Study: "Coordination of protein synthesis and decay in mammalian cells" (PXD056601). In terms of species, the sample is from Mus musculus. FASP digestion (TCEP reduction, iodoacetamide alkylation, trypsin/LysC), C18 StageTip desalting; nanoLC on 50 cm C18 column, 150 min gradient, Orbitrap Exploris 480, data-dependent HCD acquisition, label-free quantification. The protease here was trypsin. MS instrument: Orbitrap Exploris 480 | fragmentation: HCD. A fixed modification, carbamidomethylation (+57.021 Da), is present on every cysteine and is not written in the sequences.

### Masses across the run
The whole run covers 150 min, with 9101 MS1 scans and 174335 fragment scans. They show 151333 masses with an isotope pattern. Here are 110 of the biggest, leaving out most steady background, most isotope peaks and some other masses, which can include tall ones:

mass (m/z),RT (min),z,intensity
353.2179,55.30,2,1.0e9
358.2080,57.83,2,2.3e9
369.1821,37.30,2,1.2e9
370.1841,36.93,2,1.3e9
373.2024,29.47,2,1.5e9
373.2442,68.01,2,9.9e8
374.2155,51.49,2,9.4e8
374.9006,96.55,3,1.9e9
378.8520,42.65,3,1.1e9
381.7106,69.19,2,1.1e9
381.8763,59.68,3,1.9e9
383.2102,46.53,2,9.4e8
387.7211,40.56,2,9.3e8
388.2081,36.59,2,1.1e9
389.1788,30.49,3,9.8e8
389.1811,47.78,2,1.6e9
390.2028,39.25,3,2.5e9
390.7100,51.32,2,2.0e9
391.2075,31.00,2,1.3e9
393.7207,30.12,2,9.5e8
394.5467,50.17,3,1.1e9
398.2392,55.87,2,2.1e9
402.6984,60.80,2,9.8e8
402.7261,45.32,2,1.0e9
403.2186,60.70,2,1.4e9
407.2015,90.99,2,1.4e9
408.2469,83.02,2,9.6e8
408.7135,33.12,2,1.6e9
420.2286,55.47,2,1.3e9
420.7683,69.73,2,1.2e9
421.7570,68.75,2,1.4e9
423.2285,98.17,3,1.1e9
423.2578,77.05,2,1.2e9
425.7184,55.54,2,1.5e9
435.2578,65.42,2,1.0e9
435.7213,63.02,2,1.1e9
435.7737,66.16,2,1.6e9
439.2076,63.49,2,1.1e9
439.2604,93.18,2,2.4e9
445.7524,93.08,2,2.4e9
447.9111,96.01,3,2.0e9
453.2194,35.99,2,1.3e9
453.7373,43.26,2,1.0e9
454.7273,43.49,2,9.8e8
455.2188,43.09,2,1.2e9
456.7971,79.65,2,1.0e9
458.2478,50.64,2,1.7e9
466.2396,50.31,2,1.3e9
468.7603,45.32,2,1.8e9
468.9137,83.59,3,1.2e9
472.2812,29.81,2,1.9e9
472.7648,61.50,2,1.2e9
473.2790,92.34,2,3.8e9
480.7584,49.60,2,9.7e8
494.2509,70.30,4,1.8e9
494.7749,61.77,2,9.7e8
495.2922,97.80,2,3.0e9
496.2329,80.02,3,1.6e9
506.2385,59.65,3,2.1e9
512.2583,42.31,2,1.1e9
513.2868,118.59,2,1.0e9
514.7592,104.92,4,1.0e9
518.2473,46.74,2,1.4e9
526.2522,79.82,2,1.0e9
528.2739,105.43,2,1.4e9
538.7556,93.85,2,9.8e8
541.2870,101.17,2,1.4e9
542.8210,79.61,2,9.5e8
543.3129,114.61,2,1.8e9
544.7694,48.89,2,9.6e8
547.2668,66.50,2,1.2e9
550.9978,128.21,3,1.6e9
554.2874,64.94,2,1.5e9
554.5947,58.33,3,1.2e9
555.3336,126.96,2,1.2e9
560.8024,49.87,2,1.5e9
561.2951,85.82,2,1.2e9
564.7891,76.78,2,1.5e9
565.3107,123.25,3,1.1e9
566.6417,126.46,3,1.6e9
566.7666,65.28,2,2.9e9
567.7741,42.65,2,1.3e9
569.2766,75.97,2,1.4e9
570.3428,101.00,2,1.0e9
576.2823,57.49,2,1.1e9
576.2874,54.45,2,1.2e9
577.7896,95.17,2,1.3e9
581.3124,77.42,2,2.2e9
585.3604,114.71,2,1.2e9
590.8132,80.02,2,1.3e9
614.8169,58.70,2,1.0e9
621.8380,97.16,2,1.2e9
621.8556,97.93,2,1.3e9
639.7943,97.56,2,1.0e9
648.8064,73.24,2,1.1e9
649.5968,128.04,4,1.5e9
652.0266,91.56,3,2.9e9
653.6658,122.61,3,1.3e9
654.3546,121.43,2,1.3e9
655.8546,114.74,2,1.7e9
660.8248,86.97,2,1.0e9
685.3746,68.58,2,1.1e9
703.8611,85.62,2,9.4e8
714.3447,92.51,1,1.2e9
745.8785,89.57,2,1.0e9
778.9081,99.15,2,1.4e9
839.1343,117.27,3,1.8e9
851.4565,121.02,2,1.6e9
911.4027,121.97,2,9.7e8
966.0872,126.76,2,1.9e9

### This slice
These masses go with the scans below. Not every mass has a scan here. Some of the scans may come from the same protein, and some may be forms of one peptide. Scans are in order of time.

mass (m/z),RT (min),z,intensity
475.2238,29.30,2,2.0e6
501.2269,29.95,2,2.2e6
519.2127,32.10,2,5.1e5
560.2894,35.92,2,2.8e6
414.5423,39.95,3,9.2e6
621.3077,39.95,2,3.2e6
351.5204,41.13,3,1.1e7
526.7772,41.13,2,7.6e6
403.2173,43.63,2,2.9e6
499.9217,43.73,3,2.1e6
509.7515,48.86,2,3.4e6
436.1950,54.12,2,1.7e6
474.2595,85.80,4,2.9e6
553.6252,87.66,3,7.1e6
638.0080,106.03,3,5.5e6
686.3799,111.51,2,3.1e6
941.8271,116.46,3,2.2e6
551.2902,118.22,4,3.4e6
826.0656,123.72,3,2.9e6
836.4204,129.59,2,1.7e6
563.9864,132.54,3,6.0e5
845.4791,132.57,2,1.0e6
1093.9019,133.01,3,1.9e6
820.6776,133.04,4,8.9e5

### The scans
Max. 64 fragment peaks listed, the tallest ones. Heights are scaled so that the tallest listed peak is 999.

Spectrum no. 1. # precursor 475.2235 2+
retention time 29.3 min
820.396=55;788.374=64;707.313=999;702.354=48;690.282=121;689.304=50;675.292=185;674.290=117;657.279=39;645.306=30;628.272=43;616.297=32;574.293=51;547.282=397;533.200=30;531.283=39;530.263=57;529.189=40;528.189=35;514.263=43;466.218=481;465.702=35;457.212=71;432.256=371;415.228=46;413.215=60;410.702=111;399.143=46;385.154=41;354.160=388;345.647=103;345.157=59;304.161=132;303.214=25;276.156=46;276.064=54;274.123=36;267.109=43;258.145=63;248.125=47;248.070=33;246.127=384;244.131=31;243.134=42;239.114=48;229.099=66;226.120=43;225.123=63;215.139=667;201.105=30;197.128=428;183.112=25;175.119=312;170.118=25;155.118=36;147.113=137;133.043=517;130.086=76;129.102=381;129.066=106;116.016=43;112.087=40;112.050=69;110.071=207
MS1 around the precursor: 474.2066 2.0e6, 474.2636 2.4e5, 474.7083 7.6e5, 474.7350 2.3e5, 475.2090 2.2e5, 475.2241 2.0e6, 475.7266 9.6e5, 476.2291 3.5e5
Labelled peaks: imm R-NH3 112.087, imm C(cam) 133.043, y1 175.119, a2 215.139, b2-H2O 225.123, b2 243.134, internal DK 244.131, internal IC-CO 246.127, internal CD-CO 248.070, internal KE 258.145, internal IC 274.123, internal CD 276.064, y2 304.161, y5-H2O++ 345.157, y5-NH3++ 345.647, y5++ 354.160, b3-H2O 385.154, y6++ 410.702, y3-NH3 415.228, y3 432.256, precursor-H2O++ 466.218, internal CDKE 533.200, y4 547.282, b5-H2O 628.272, y5-H2O 689.304, y5-NH3 690.282, y5 707.313, y6 820.396
Sequence: EICDKER
Match confidence: 99%

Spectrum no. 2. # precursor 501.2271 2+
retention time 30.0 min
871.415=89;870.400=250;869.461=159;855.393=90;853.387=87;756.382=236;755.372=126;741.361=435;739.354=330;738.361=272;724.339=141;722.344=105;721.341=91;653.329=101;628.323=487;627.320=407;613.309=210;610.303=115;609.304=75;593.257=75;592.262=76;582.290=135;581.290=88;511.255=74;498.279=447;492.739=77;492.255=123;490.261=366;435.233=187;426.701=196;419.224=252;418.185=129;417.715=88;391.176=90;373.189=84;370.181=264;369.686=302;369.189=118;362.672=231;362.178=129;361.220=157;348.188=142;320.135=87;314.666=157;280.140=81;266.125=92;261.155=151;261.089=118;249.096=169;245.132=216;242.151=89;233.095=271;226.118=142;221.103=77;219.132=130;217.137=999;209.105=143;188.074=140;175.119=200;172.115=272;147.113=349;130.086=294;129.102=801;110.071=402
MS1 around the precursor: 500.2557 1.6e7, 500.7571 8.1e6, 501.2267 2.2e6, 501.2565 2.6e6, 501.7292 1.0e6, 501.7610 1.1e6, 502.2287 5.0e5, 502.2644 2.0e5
Labelled peaks: imm H 110.071, y1 175.119, a2 233.095, b2 261.089, y3 361.220, y6-H2O++ 362.178, y6-NH3++ 362.672, y7-H2O++ 426.701, y4 498.279, y5 613.309, y6-NH3 724.339, y6 741.361, y7-NH3 853.387, y7 870.400
Sequence: MEQDHSVR
Match confidence: 99%
Probable co-eluting peptide: MLQHAASNK/2 at m/z 500.26, with y1 147.113, b2 245.132, y2 261.155, y3 348.188, b3 373.189, y4 419.224, y5 490.261, b5 581.290, y6 627.320, b7 739.354

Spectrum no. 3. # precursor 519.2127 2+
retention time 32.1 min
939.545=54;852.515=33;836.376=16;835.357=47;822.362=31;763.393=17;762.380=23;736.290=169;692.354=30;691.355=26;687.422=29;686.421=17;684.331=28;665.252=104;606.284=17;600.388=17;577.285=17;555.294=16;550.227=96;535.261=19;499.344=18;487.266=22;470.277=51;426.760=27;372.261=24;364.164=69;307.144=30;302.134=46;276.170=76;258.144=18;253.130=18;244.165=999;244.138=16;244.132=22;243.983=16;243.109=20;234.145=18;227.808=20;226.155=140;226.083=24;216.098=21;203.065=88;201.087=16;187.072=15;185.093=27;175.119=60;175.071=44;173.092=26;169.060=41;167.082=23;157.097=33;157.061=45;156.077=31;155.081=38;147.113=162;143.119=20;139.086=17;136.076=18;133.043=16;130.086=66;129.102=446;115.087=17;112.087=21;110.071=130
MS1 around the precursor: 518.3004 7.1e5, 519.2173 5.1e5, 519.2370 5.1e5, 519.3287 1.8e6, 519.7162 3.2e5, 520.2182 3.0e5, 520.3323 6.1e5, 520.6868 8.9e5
Labelled peaks: y1-H2O 129.102, y1-NH3 130.086, imm C(cam) 133.043, y1 147.113, a2 175.071, b2 203.065, b3 302.134, y2 307.144, y3 364.164, y5 550.227, y6 665.252, y7 736.290, y8 835.357
Sequence: SDVADGEGCK
Match confidence: 99%

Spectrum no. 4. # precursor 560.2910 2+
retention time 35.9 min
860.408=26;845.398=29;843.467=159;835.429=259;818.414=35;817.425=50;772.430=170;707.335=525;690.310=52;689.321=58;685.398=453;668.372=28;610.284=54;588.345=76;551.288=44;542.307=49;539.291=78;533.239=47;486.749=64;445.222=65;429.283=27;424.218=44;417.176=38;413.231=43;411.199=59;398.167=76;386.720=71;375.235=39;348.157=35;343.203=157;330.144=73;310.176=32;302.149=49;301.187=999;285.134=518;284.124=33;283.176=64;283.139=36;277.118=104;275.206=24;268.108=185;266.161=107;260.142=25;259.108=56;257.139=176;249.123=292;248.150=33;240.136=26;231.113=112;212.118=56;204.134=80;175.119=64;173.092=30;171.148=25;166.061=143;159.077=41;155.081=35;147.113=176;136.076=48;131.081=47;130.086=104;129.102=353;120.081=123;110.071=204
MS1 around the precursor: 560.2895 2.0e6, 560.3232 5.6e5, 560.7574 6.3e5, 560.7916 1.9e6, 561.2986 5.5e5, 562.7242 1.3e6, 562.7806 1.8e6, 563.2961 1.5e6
Labelled peaks: imm F 120.081, y1-H2O 129.102, y1-NH3 130.086, y1 147.113, a2 249.123, b2-H2O 259.108, y2 275.206, b2 277.118, internal PGQ 283.139, b3-H2O 330.144, y6++ 343.203, b3 348.157, y7++ 386.720, internal PGQQ 411.199, y8-H2O++ 413.231, b4-H2O 417.176, internal PGQQK 539.291, precursor-H2O++ 551.288, y5 588.345, y6-NH3 668.372, y6 685.398, y7 772.430, y8 843.467
Sequence: EFASPGQQKK
Match confidence: 99%

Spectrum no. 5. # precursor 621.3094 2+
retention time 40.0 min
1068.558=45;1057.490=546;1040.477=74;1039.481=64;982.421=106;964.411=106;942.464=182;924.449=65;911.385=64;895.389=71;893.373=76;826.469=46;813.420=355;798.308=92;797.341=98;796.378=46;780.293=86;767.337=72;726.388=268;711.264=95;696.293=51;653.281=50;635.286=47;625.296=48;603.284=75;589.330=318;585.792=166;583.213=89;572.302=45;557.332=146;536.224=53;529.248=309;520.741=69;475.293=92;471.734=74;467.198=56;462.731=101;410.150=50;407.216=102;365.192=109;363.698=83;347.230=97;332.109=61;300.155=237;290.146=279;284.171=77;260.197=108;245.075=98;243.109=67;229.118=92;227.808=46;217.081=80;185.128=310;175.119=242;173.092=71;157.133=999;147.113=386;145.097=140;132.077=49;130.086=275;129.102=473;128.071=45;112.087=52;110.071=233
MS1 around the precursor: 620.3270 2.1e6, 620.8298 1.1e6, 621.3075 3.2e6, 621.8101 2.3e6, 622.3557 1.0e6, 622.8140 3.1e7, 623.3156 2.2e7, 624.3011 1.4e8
Labelled peaks: imm H 110.071, y1-H2O 129.102, y1-NH3 130.086, y1 147.113, a2 157.133, b2 185.128, internal ES 217.081, internal LD 229.118, internal NQ 243.109, internal DE 245.075, y2 260.197, b3 300.155, internal DES 332.109, y3 347.230, y6++ 363.698, y7++ 407.216, y8-H2O++ 462.731, internal SHNQ 467.198, y8++ 471.734, y9-NH3++ 520.741, y9++ 529.248, y5-NH3 572.302, y10++ 585.792, y5 589.330, y6 726.388, b7 767.337, y7 813.420, b8 895.389, y8-H2O 924.449, y8 942.464, b9-H2O 964.411, b9 982.421, y9-H2O 1039.481, y9-H2O isotope 1040.477, y9 1057.490
Sequence: ALDESHNQSLK
Match confidence: 99%

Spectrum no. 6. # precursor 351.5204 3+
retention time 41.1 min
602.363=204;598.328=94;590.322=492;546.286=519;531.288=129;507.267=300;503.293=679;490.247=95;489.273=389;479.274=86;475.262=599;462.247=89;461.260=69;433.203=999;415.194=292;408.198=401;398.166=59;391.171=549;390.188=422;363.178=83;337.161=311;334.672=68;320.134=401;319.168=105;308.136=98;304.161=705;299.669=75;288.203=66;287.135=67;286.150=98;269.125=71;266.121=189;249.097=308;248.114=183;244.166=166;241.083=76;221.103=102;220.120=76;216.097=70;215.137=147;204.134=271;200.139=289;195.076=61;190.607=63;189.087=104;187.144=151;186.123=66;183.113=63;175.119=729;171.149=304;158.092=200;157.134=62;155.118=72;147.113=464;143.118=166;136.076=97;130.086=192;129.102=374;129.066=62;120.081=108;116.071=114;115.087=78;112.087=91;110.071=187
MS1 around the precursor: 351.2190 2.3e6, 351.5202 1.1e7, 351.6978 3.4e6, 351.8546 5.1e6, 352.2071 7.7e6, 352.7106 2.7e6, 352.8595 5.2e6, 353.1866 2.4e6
Labelled peaks: imm H 110.071, imm R-NH3 112.087, y1-NH3 158.092, y1 175.119, b2-H2O 248.114, b2-NH3 249.097, b2 266.121, y2-H2O 286.150, y2-NH3 287.135, y2 304.161, b3-NH3 320.134, b3 337.161, b4-H2O 390.188, b4-NH3 391.171, b4 408.198, y3-H2O 415.194, y3 433.203, a5 479.274, b5 507.267, y4 546.286
Sequence: QHAAVLEER
Match confidence: 99%

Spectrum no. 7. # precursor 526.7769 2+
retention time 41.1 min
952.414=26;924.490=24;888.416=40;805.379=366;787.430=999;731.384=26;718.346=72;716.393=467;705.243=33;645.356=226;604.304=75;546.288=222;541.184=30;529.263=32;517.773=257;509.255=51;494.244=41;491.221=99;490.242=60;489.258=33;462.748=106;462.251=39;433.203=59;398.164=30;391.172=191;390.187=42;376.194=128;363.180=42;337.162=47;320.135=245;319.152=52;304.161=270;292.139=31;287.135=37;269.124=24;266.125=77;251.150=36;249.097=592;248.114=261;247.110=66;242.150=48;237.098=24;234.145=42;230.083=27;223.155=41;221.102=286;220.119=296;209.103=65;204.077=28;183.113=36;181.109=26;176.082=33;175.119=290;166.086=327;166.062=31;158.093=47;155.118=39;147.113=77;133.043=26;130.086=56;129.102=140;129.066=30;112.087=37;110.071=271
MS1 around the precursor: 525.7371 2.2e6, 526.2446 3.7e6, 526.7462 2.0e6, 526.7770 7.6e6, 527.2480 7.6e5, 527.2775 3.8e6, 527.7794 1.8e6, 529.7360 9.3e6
The same neutral mass as scan 6, in a different charge state and at about the same time. Shared peaks include that scan's b2, b3, y1, y2, y3 and y4.
Labelled peaks: imm H 110.071, imm R-NH3 112.087, y1-NH3 158.093, y1 175.119, internal HA-CO 181.109, internal HA 209.103, internal AAV 242.150, b2-H2O 248.114, b2-NH3 249.097, b2 266.125, y2-NH3 287.135, y2 304.161, b3-H2O 319.152, b3-NH3 320.135, b3 337.162, b4-H2O 390.187, b4-NH3 391.172, y3 433.203, y8++ 462.748, b5-H2O 489.258, b5-NH3 490.242, precursor-H2O++ 517.773, y4-NH3 529.263, y4 546.288, y5 645.356, y6 716.393, b7-H2O 731.384, y7 787.430, y8 924.490
Sequence: QHAAVLEER
Match confidence: 99%
Probable co-eluting peptide: VM[Oxidation]SNLDSNR/2 at m/z 526.24, with b2 247.110, y3 376.194, y4 491.221, y5 604.304, y6 718.346, y7 805.379, y8 952.414

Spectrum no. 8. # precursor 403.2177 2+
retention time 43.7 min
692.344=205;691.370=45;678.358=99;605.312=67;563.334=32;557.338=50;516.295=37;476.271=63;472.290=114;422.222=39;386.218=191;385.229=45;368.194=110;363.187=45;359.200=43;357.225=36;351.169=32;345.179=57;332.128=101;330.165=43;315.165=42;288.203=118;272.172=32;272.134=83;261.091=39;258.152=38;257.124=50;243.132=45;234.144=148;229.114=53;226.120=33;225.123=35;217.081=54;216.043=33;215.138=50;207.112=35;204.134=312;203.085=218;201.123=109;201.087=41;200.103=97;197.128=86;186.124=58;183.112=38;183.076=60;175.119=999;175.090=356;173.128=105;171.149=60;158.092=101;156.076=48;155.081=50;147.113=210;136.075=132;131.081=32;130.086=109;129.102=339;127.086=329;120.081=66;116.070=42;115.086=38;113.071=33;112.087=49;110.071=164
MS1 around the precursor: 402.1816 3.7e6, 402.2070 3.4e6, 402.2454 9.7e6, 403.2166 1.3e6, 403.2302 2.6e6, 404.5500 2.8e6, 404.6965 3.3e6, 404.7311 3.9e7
Labelled peaks: y1-H2O 129.102, y1-NH3 130.086, y1 147.113, a2 173.128, b2-H2O 183.112, b2 201.123, y2 234.144, b3 330.165, y3-H2O 345.179, y3 363.187, y4 476.271, y5 605.312, y6 692.344
Sequence: LSELESK
Match confidence: 99%

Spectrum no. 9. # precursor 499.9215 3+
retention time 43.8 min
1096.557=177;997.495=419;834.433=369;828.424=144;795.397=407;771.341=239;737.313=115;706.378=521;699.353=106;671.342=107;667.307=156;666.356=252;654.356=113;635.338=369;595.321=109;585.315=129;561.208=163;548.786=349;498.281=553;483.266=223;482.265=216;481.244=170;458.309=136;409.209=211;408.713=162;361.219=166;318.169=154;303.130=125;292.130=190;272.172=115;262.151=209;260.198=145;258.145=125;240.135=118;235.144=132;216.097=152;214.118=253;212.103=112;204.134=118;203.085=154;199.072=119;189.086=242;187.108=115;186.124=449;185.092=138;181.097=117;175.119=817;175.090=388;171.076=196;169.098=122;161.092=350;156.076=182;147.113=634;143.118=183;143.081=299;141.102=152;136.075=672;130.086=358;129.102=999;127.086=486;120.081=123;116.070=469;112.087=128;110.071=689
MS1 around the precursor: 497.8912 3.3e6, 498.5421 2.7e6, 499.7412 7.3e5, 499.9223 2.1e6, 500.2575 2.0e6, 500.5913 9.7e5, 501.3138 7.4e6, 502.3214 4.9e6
Labelled peaks: imm H 110.071, imm R-NH3 112.087, imm Y 136.075, a2 161.092, internal VS-H2O 169.098, b2-H2O 171.076, y1 175.119, internal NV-CO 186.124, internal VS 187.108, b2 189.086, internal NV 214.118, internal TN 216.097, y2 262.151, internal YQ 292.130, b3 303.130, y5++ 318.169, y3 361.219, y7-H2O++ 408.713, y7-NH3++ 409.209, y4 498.281, y9++ 548.786, y5 635.338, y6 706.378, y7 834.433, y8 997.495, y9 1096.557
Sequence: STNVVYQAHHVSR
Match confidence: 99%

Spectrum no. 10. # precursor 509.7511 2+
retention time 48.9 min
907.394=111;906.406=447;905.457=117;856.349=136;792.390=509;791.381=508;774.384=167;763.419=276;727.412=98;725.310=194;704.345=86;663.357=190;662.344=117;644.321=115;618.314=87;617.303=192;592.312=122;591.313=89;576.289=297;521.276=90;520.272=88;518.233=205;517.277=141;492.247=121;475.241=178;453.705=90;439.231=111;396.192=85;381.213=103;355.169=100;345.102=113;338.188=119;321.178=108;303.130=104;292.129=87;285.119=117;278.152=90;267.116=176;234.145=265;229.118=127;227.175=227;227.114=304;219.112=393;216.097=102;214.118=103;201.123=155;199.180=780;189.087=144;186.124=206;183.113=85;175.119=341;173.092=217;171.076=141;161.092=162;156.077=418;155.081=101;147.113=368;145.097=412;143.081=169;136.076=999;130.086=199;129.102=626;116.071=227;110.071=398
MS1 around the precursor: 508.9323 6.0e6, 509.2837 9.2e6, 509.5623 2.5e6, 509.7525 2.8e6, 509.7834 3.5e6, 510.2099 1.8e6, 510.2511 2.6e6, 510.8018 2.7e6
Relative to scan 9, the neutral mass is about 479.26 Da lighter. Shared peaks include scan 9's b2 and b3. Shifted by that mass: that scan's y7 to 355.169 (y3 here), y8 to 518.233 (y4 here), y9 to 617.303 (y5 here).
Labelled peaks: imm H 110.071, imm Y 136.076, y1 156.077, a2 161.092, b2-H2O 171.076, b2 189.087, y2 227.114, b3-H2O 285.119, b3 303.130, y3 355.169, y4 518.233, y5 617.303, b7-H2O 774.384, b7 792.390
Sequence: STNVVYQAH
Match confidence: 99%

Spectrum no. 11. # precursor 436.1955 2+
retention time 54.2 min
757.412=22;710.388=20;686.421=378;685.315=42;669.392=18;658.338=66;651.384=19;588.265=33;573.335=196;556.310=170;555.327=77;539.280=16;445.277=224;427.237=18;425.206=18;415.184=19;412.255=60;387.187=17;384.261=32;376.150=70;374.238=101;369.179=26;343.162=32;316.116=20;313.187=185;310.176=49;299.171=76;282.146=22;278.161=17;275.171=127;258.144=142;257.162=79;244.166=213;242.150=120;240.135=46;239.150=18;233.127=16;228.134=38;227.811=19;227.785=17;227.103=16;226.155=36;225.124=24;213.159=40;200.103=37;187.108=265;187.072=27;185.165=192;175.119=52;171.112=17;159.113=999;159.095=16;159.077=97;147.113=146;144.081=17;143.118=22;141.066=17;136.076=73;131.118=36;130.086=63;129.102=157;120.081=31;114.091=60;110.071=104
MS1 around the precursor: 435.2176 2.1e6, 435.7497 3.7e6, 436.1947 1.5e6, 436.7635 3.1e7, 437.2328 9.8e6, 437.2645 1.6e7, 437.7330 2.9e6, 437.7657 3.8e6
Labelled peaks: y1-H2O 129.102, y1-NH3 130.086, imm Y 136.076, y1 147.113, a2 159.077, b2 187.072, y2 310.176, y5++ 343.162, y3 425.206, y4 588.265, y5 685.315
Sequence: DAPYDYK
Match confidence: 90%

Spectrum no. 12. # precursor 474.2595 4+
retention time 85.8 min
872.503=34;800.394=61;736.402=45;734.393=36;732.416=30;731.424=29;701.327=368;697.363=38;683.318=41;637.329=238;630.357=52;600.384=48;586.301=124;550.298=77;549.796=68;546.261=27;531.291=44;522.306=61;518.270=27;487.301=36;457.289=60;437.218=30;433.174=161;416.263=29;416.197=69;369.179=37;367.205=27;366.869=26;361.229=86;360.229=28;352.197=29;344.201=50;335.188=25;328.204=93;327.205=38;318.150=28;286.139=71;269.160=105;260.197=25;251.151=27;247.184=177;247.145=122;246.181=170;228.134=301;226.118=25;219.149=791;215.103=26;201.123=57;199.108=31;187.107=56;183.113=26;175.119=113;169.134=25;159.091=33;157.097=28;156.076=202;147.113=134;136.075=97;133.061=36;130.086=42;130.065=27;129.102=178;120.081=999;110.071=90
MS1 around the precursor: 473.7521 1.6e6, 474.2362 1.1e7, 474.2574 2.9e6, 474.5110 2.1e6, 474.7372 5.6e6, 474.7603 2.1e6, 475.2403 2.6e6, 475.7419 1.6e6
Labelled peaks: imm H 110.071, imm F 120.081, y1 175.119, internal LFV 360.229, y9+++ 366.869, y9+++ isotope 367.205, y3 416.263, b4 437.218, a5 522.306, y4 531.291, y9++ 549.796, b5 550.298, y5 630.357, b6 697.363, y7 872.503
Sequence: GIHELFVPENKVDQIR
Match confidence: 99%

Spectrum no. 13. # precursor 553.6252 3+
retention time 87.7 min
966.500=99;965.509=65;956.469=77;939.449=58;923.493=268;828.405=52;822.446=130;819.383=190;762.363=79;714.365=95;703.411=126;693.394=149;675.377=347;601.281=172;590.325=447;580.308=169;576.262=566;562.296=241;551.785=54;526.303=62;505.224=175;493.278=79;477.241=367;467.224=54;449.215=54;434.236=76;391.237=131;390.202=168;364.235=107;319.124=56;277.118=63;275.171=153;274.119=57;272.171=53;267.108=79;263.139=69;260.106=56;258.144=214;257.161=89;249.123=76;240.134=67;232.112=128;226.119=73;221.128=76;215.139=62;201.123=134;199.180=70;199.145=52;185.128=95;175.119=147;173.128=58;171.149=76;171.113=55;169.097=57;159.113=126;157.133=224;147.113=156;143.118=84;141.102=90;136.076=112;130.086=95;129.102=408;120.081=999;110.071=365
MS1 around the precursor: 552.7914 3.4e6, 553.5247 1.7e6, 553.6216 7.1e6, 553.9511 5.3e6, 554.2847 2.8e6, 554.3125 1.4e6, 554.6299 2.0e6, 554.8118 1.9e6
Labelled peaks: y1 175.119, b2-H2O 240.134, b2 258.144, y4 477.241, y5 590.325, b5 601.281, y6 703.411, b6 714.365, b7 828.405, b8-NH3 939.449, b8 956.469
Sequence: KEVEDLNQLLSSQR
Match confidence: 99%

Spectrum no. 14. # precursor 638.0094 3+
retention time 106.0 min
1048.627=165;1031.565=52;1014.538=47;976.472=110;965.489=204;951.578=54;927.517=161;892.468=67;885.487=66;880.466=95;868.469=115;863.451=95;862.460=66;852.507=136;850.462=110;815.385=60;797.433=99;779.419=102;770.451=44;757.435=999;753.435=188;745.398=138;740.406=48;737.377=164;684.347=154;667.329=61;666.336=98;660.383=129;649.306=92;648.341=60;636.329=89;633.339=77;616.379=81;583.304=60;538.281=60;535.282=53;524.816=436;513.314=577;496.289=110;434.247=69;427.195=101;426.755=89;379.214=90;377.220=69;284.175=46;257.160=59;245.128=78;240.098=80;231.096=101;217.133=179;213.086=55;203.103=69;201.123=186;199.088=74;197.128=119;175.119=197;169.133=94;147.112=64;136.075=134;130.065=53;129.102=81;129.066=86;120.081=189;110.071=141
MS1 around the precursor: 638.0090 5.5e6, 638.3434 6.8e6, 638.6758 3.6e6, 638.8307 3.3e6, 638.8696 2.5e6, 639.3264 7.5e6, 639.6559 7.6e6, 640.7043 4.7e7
Labelled peaks: imm H 110.071, imm F 120.081, y1 175.119, internal TE-CO 203.103, internal TE-H2O 213.086, internal PF-CO 217.133, internal TE 231.096, internal PF 245.128, y4++ 257.160, b3 379.214, y4-NH3 496.289, y4 513.314, b5 583.304, y5 660.383, b6-H2O 666.336, b6-NH3 667.329, b6 684.347, y6-NH3 740.406, y6 757.435, b7-H2O 779.419, b7 797.433, y7-NH3 868.469, b8-H2O 880.466, y7 885.487, y15++ 892.468, y8 1014.538
Sequence: QLHGFTITEQPFPLQR
Match confidence: 99%
Probable co-eluting peptide: DIPVVHQLLSR/2 at m/z 638.87, with y5 616.379, y6 753.435, y7 852.507, y8 951.578, y9 1048.627

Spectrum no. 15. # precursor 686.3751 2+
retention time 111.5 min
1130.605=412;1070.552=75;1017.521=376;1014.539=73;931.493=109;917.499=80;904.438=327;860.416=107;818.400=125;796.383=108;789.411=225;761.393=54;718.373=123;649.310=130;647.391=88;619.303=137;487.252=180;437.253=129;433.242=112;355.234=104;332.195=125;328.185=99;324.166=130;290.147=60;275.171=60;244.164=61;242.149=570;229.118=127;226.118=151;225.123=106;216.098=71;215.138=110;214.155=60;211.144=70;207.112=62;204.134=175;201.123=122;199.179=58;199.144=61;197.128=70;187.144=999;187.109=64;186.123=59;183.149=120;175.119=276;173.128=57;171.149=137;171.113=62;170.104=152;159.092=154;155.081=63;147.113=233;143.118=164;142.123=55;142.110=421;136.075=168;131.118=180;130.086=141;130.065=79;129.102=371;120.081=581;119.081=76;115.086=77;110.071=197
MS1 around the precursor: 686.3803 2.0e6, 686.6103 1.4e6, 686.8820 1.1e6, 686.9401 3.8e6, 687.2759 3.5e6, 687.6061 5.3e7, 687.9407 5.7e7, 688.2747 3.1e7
Labelled peaks: y1 175.119, a2 214.155, b2-NH3 225.123, b2 242.149, y2 290.147, b3 355.234, y5 619.303, y6 718.373, y7 789.411, y8 904.438, y9 1017.521, y10 1130.605
Sequence: LQILDAVSLEDR
Match confidence: 99%

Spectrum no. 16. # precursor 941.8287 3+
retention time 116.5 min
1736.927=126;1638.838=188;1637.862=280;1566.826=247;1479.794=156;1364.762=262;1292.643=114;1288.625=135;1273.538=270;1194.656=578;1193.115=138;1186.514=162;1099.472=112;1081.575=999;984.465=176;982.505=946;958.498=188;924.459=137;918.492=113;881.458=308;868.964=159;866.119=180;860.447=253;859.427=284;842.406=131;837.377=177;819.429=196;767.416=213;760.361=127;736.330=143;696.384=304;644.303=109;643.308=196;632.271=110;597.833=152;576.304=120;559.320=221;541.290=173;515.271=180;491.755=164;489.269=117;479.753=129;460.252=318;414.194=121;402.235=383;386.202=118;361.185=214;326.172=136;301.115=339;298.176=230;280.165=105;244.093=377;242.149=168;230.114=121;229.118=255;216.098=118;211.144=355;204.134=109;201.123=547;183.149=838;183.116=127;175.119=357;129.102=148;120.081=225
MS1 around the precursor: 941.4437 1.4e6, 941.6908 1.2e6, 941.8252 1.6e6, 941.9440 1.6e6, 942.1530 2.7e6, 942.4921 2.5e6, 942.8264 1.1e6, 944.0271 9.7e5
Labelled peaks: imm F 120.081, y1 175.119, internal PI-CO 183.149, a2 201.123, internal PI 211.144, internal TN 216.098, b2 229.118, y5++ 280.165, a3 298.176, b3 326.172, y3 361.185, internal VTNA 386.202, y4 460.252, y9++ 491.755, y10++ 541.290, y5 559.320, y11++ 597.833, y6 696.384, y7 767.416, y16++ 819.429, y17-NH3++ 860.447, y17++ 868.964, y8 881.458, y18++ 918.492, y9 982.505, y10 1081.575, y24++ 1193.115, y11 1194.656, y13 1364.762, y14 1479.794, y15 1566.826, y16 1637.862, y17 1736.927
Sequence: EVPISNGSGFVVASDGLIVTNAHVVADR
Match confidence: 99%

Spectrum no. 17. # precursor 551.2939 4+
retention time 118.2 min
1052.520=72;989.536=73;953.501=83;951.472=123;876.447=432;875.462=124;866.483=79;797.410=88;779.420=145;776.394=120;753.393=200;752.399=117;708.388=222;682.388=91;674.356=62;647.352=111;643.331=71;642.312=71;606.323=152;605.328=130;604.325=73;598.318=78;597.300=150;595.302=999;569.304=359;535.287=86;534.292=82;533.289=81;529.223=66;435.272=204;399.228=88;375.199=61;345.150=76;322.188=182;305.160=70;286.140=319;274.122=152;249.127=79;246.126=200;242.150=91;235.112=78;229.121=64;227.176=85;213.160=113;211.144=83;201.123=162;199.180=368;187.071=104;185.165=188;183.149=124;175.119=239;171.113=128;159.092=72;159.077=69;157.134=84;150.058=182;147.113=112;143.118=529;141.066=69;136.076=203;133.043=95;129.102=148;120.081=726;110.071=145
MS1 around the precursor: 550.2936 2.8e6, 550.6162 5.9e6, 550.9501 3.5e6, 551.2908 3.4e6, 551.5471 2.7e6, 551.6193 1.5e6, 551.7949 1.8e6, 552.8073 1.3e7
Labelled peaks: imm H 110.071, imm F 120.081, y1-H2O 129.102, a2 143.118, y1 147.113, b2 171.113, b3 286.140, b4 399.228, y5 569.304, internal PHVDVV 647.352, y6 682.388, y7 797.410
Sequence: GLDIPHVDVVVNFDIPTHSK
Match confidence: 90%

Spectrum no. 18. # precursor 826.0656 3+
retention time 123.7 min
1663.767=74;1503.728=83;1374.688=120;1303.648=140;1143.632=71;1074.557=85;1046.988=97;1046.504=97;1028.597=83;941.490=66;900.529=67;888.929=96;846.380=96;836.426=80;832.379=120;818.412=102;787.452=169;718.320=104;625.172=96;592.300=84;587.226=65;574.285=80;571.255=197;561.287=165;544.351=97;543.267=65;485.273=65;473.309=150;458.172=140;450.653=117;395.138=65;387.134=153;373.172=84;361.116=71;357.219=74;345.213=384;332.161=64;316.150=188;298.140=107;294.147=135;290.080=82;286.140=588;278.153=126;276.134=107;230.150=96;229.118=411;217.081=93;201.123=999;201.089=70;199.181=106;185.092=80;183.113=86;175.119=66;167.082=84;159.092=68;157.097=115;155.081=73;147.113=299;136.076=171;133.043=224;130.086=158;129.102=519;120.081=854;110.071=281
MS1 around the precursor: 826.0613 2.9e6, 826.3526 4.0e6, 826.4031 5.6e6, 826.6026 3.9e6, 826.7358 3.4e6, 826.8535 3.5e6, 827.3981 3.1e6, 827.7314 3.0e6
Labelled peaks: y1-H2O 129.102, y1-NH3 130.086, imm C(cam) 133.043, y1 147.113, internal GV 157.097, imm W 159.092, internal EA 201.089, a2 201.123, internal TD 217.081, b2 229.118, y2-H2O 230.150, b3 286.140, internal CE 290.080, internal VTD-H2O 298.140, internal VTD 316.150, y3 345.213, internal CEA 361.116, internal GVTD 373.172, y4 473.309, y5 544.351, y7 787.452, y14++ 832.379, y15++ 888.929, y8 900.529, y9 1028.597, y18++ 1046.504, y10 1143.632, y11 1303.648, y12 1374.688, y13 1503.728, y14 1663.767
Sequence: DLGVTDVLCEACDQLGWAKPTK
Match confidence: 99%

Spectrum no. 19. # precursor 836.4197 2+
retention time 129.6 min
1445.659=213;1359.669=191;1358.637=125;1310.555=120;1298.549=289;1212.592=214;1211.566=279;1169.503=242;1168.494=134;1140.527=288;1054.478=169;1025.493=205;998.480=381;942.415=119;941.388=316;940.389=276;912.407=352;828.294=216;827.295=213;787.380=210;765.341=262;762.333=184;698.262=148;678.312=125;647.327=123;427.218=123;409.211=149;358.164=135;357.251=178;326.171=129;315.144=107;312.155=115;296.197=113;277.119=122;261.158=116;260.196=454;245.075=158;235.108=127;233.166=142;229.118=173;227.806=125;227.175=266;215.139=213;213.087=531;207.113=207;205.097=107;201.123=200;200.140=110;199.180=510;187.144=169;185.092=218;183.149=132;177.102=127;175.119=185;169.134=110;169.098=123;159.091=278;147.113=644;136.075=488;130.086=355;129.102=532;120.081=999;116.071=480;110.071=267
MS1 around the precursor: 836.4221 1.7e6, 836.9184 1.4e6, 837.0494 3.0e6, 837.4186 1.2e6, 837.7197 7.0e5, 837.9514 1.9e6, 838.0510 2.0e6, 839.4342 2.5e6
Labelled peaks: imm F 120.081, y1-H2O 129.102, y1-NH3 130.086, y1 147.113, a2 199.180, b2 227.175, y2 260.196, b3-H2O 296.197, y5 678.312, y6 765.341, y7 912.407, y8 1025.493, y9 1140.527, y10 1211.566, y11 1358.637, y12 1445.659
Sequence: LLSFADLFSCEELK
Match confidence: 99%

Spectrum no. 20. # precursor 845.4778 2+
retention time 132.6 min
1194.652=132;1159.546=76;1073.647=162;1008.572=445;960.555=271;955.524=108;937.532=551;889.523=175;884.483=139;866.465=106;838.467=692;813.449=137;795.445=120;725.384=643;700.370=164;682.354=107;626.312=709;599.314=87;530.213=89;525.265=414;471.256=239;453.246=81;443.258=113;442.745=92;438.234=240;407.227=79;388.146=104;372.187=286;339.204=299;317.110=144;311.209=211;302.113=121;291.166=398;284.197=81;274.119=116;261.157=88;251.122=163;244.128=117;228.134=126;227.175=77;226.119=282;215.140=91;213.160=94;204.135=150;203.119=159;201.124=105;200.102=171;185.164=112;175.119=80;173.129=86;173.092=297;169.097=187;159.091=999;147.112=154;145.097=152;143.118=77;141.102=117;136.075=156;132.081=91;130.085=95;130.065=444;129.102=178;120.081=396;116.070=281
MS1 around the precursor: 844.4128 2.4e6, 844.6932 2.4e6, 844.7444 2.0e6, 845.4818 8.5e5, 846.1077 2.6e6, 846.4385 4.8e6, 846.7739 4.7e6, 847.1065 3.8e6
Labelled peaks: imm F 120.081, y1-H2O 129.102, y1-NH3 130.085, y1 147.112, y2-NH3 201.124, a2 251.122, y9 889.523, y10 960.555, y11 1073.647
Sequence: FMPAGLIAGASLLMVAK
Match confidence: 90%

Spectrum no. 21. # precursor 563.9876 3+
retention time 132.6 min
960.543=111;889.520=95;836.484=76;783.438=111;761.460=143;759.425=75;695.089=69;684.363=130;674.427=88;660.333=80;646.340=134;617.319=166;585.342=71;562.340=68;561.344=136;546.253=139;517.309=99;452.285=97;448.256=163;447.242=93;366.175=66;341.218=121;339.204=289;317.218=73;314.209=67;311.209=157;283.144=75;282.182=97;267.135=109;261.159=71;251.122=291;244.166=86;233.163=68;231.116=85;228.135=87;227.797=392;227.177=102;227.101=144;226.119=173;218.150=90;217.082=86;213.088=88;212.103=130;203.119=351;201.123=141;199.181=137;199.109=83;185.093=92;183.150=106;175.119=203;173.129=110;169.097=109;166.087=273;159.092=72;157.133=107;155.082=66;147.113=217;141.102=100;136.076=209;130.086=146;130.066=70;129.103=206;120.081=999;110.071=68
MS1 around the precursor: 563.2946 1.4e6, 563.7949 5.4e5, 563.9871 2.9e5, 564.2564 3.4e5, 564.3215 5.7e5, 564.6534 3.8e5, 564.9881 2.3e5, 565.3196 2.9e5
The same neutral mass as scan 20, in a different charge state and at about the same time. The peaks in common include that scan's y1, y9 and y10.
Labelled peaks: imm F 120.081, y1-H2O 129.103, y1-NH3 130.086, y1 147.113, y2-NH3 201.123, y2 218.150, internal PAG 226.119, a2 251.122, internal SLL 314.209, y3 317.218, internal PAGL 339.204, y4 448.256, internal PAGLI 452.285, y5 561.344, b6 617.319, y6 674.427, y7 761.460, y9 889.520, y10 960.543
Sequence: FMPAGLIAGASLLMVAK
Match confidence: 99%

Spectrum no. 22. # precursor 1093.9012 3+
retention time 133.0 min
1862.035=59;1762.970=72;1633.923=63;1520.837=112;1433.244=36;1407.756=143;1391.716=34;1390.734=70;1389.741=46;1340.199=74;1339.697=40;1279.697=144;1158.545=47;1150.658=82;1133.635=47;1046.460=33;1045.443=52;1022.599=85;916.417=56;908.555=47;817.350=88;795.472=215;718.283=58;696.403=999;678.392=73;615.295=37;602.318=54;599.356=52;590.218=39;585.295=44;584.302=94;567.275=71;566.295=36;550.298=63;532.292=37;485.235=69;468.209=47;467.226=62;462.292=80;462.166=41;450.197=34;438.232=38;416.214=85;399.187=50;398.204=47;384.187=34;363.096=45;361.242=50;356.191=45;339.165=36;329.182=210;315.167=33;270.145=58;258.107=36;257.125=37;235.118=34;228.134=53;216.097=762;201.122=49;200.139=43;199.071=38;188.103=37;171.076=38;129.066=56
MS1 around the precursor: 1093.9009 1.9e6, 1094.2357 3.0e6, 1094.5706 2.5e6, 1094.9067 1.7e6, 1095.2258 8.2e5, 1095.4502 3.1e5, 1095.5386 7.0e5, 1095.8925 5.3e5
Labelled peaks: a2 188.103, b2-NH3 199.071, internal NL-CO 200.139, internal LS 201.122, b2 216.097, internal NL 228.134, internal PH 235.118, internal QQ 257.125, internal QE 258.107, internal NLS 315.167, b3 329.182, internal VQQ 356.191, y3 361.242, internal SDC 363.096, b4-H2O 398.204, b4-NH3 399.187, b4 416.214, internal VSDC 462.166, y4 462.292, b5-H2O 485.235, internal PHTTI 550.298, b6-H2O 584.302, y5 599.356, b6 602.318, y6-H2O 678.392, y6 696.403, y7 795.472, y8 908.555, y9 1022.599, y10-NH3 1133.635, y10 1150.658, y11 1279.697, y23++ 1339.697, y23++ isotope 1340.199, y12-H2O 1389.741, y12-NH3 1390.734, y12 1407.756, y13 1520.837, y14 1633.923, y15 1762.970, y16 1862.035
Sequence: TNLSSVSDCVQQVVELLQEQNIVPHTTIK
Match confidence: 99%

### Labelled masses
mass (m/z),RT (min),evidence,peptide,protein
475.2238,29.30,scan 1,EICDKER,Stk10
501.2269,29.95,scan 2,MEQDHSVR,Stk10
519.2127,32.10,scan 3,SDVADGEGCK,Lonp2
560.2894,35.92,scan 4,EFASPGQQKK,Tmem109
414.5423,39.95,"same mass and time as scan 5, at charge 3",ALDESHNQSLK,Stk10
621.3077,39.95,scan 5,ALDESHNQSLK,Stk10
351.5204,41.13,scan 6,QHAAVLEER,Papss2
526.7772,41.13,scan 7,QHAAVLEER,Papss2
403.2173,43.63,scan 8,LSELESK,Cep55
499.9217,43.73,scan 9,STNVVYQAHHVSR,Papss2
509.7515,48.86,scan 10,STNVVYQAH,Papss2
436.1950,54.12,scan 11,DAPYDYK,Stk10
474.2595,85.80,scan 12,GIHELFVPENKVDQIR,Papss2
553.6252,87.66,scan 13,KEVEDLNQLLSSQR,Cep55
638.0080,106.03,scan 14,QLHGFTITEQPFPLQR,Cep55
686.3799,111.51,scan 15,LQILDAVSLEDR,Lonp2
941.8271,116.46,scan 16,EVPISNGSGFVVASDGLIVTNAHVVADR,Htra2
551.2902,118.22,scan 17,GLDIPHVDVVVNFDIPTHSK,Ddx47
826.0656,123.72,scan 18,DLGVTDVLCEACDQLGWAKPTK,Ddx47
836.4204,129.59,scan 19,LLSFADLFSCEELK,Kbtbd2
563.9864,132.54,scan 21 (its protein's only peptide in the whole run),FMPAGLIAGASLLMVAK,Tmem14c (rests on one peptide)
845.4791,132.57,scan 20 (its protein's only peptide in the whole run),FMPAGLIAGASLLMVAK,Tmem14c (rests on one peptide)
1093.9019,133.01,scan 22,TNLSSVSDCVQQVVELLQEQNIVPHTTIK,Papss2
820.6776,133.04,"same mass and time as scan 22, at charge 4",TNLSSVSDCVQQVVELLQEQNIVPHTTIK,Papss2

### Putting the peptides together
- Scans 1, 2, 5 and 11: 4 peptides of Serine/threonine-protein kinase 10 (Stk10, O55098). These scans cover residues 211-217, 626-633, 719-725 and 900-910 of its 966 residues.
- Scans 3 and 15: 2 peptides of Lon protease homolog 2, peroxisomal (Lonp2, Q9DBN5). These scans cover residues 199-210 and 592-601 of its 852 residues.
- Scans 6, 7, 9, 10, 12 and 22: 5 peptides of Bifunctional 3'-phosphoadenosine 5'-phosphosulfate synthase 2 (Papss2, O88428). These scans cover residues 16-28, 195-239 and 467-475 of its 621 residues.
- Scans 8, 13 and 14: 3 peptides of Centrosomal protein of 55 kDa (Cep55, Q8BT07). These scans cover residues 139-145, 273-286 and 398-413 of its 462 residues.
- Scans 17 and 18: 2 peptides of Probable ATP-dependent RNA helicase DDX47 (Ddx47, Q9CWX9). These scans cover residues 28-49 and 326-345 of its 455 residues.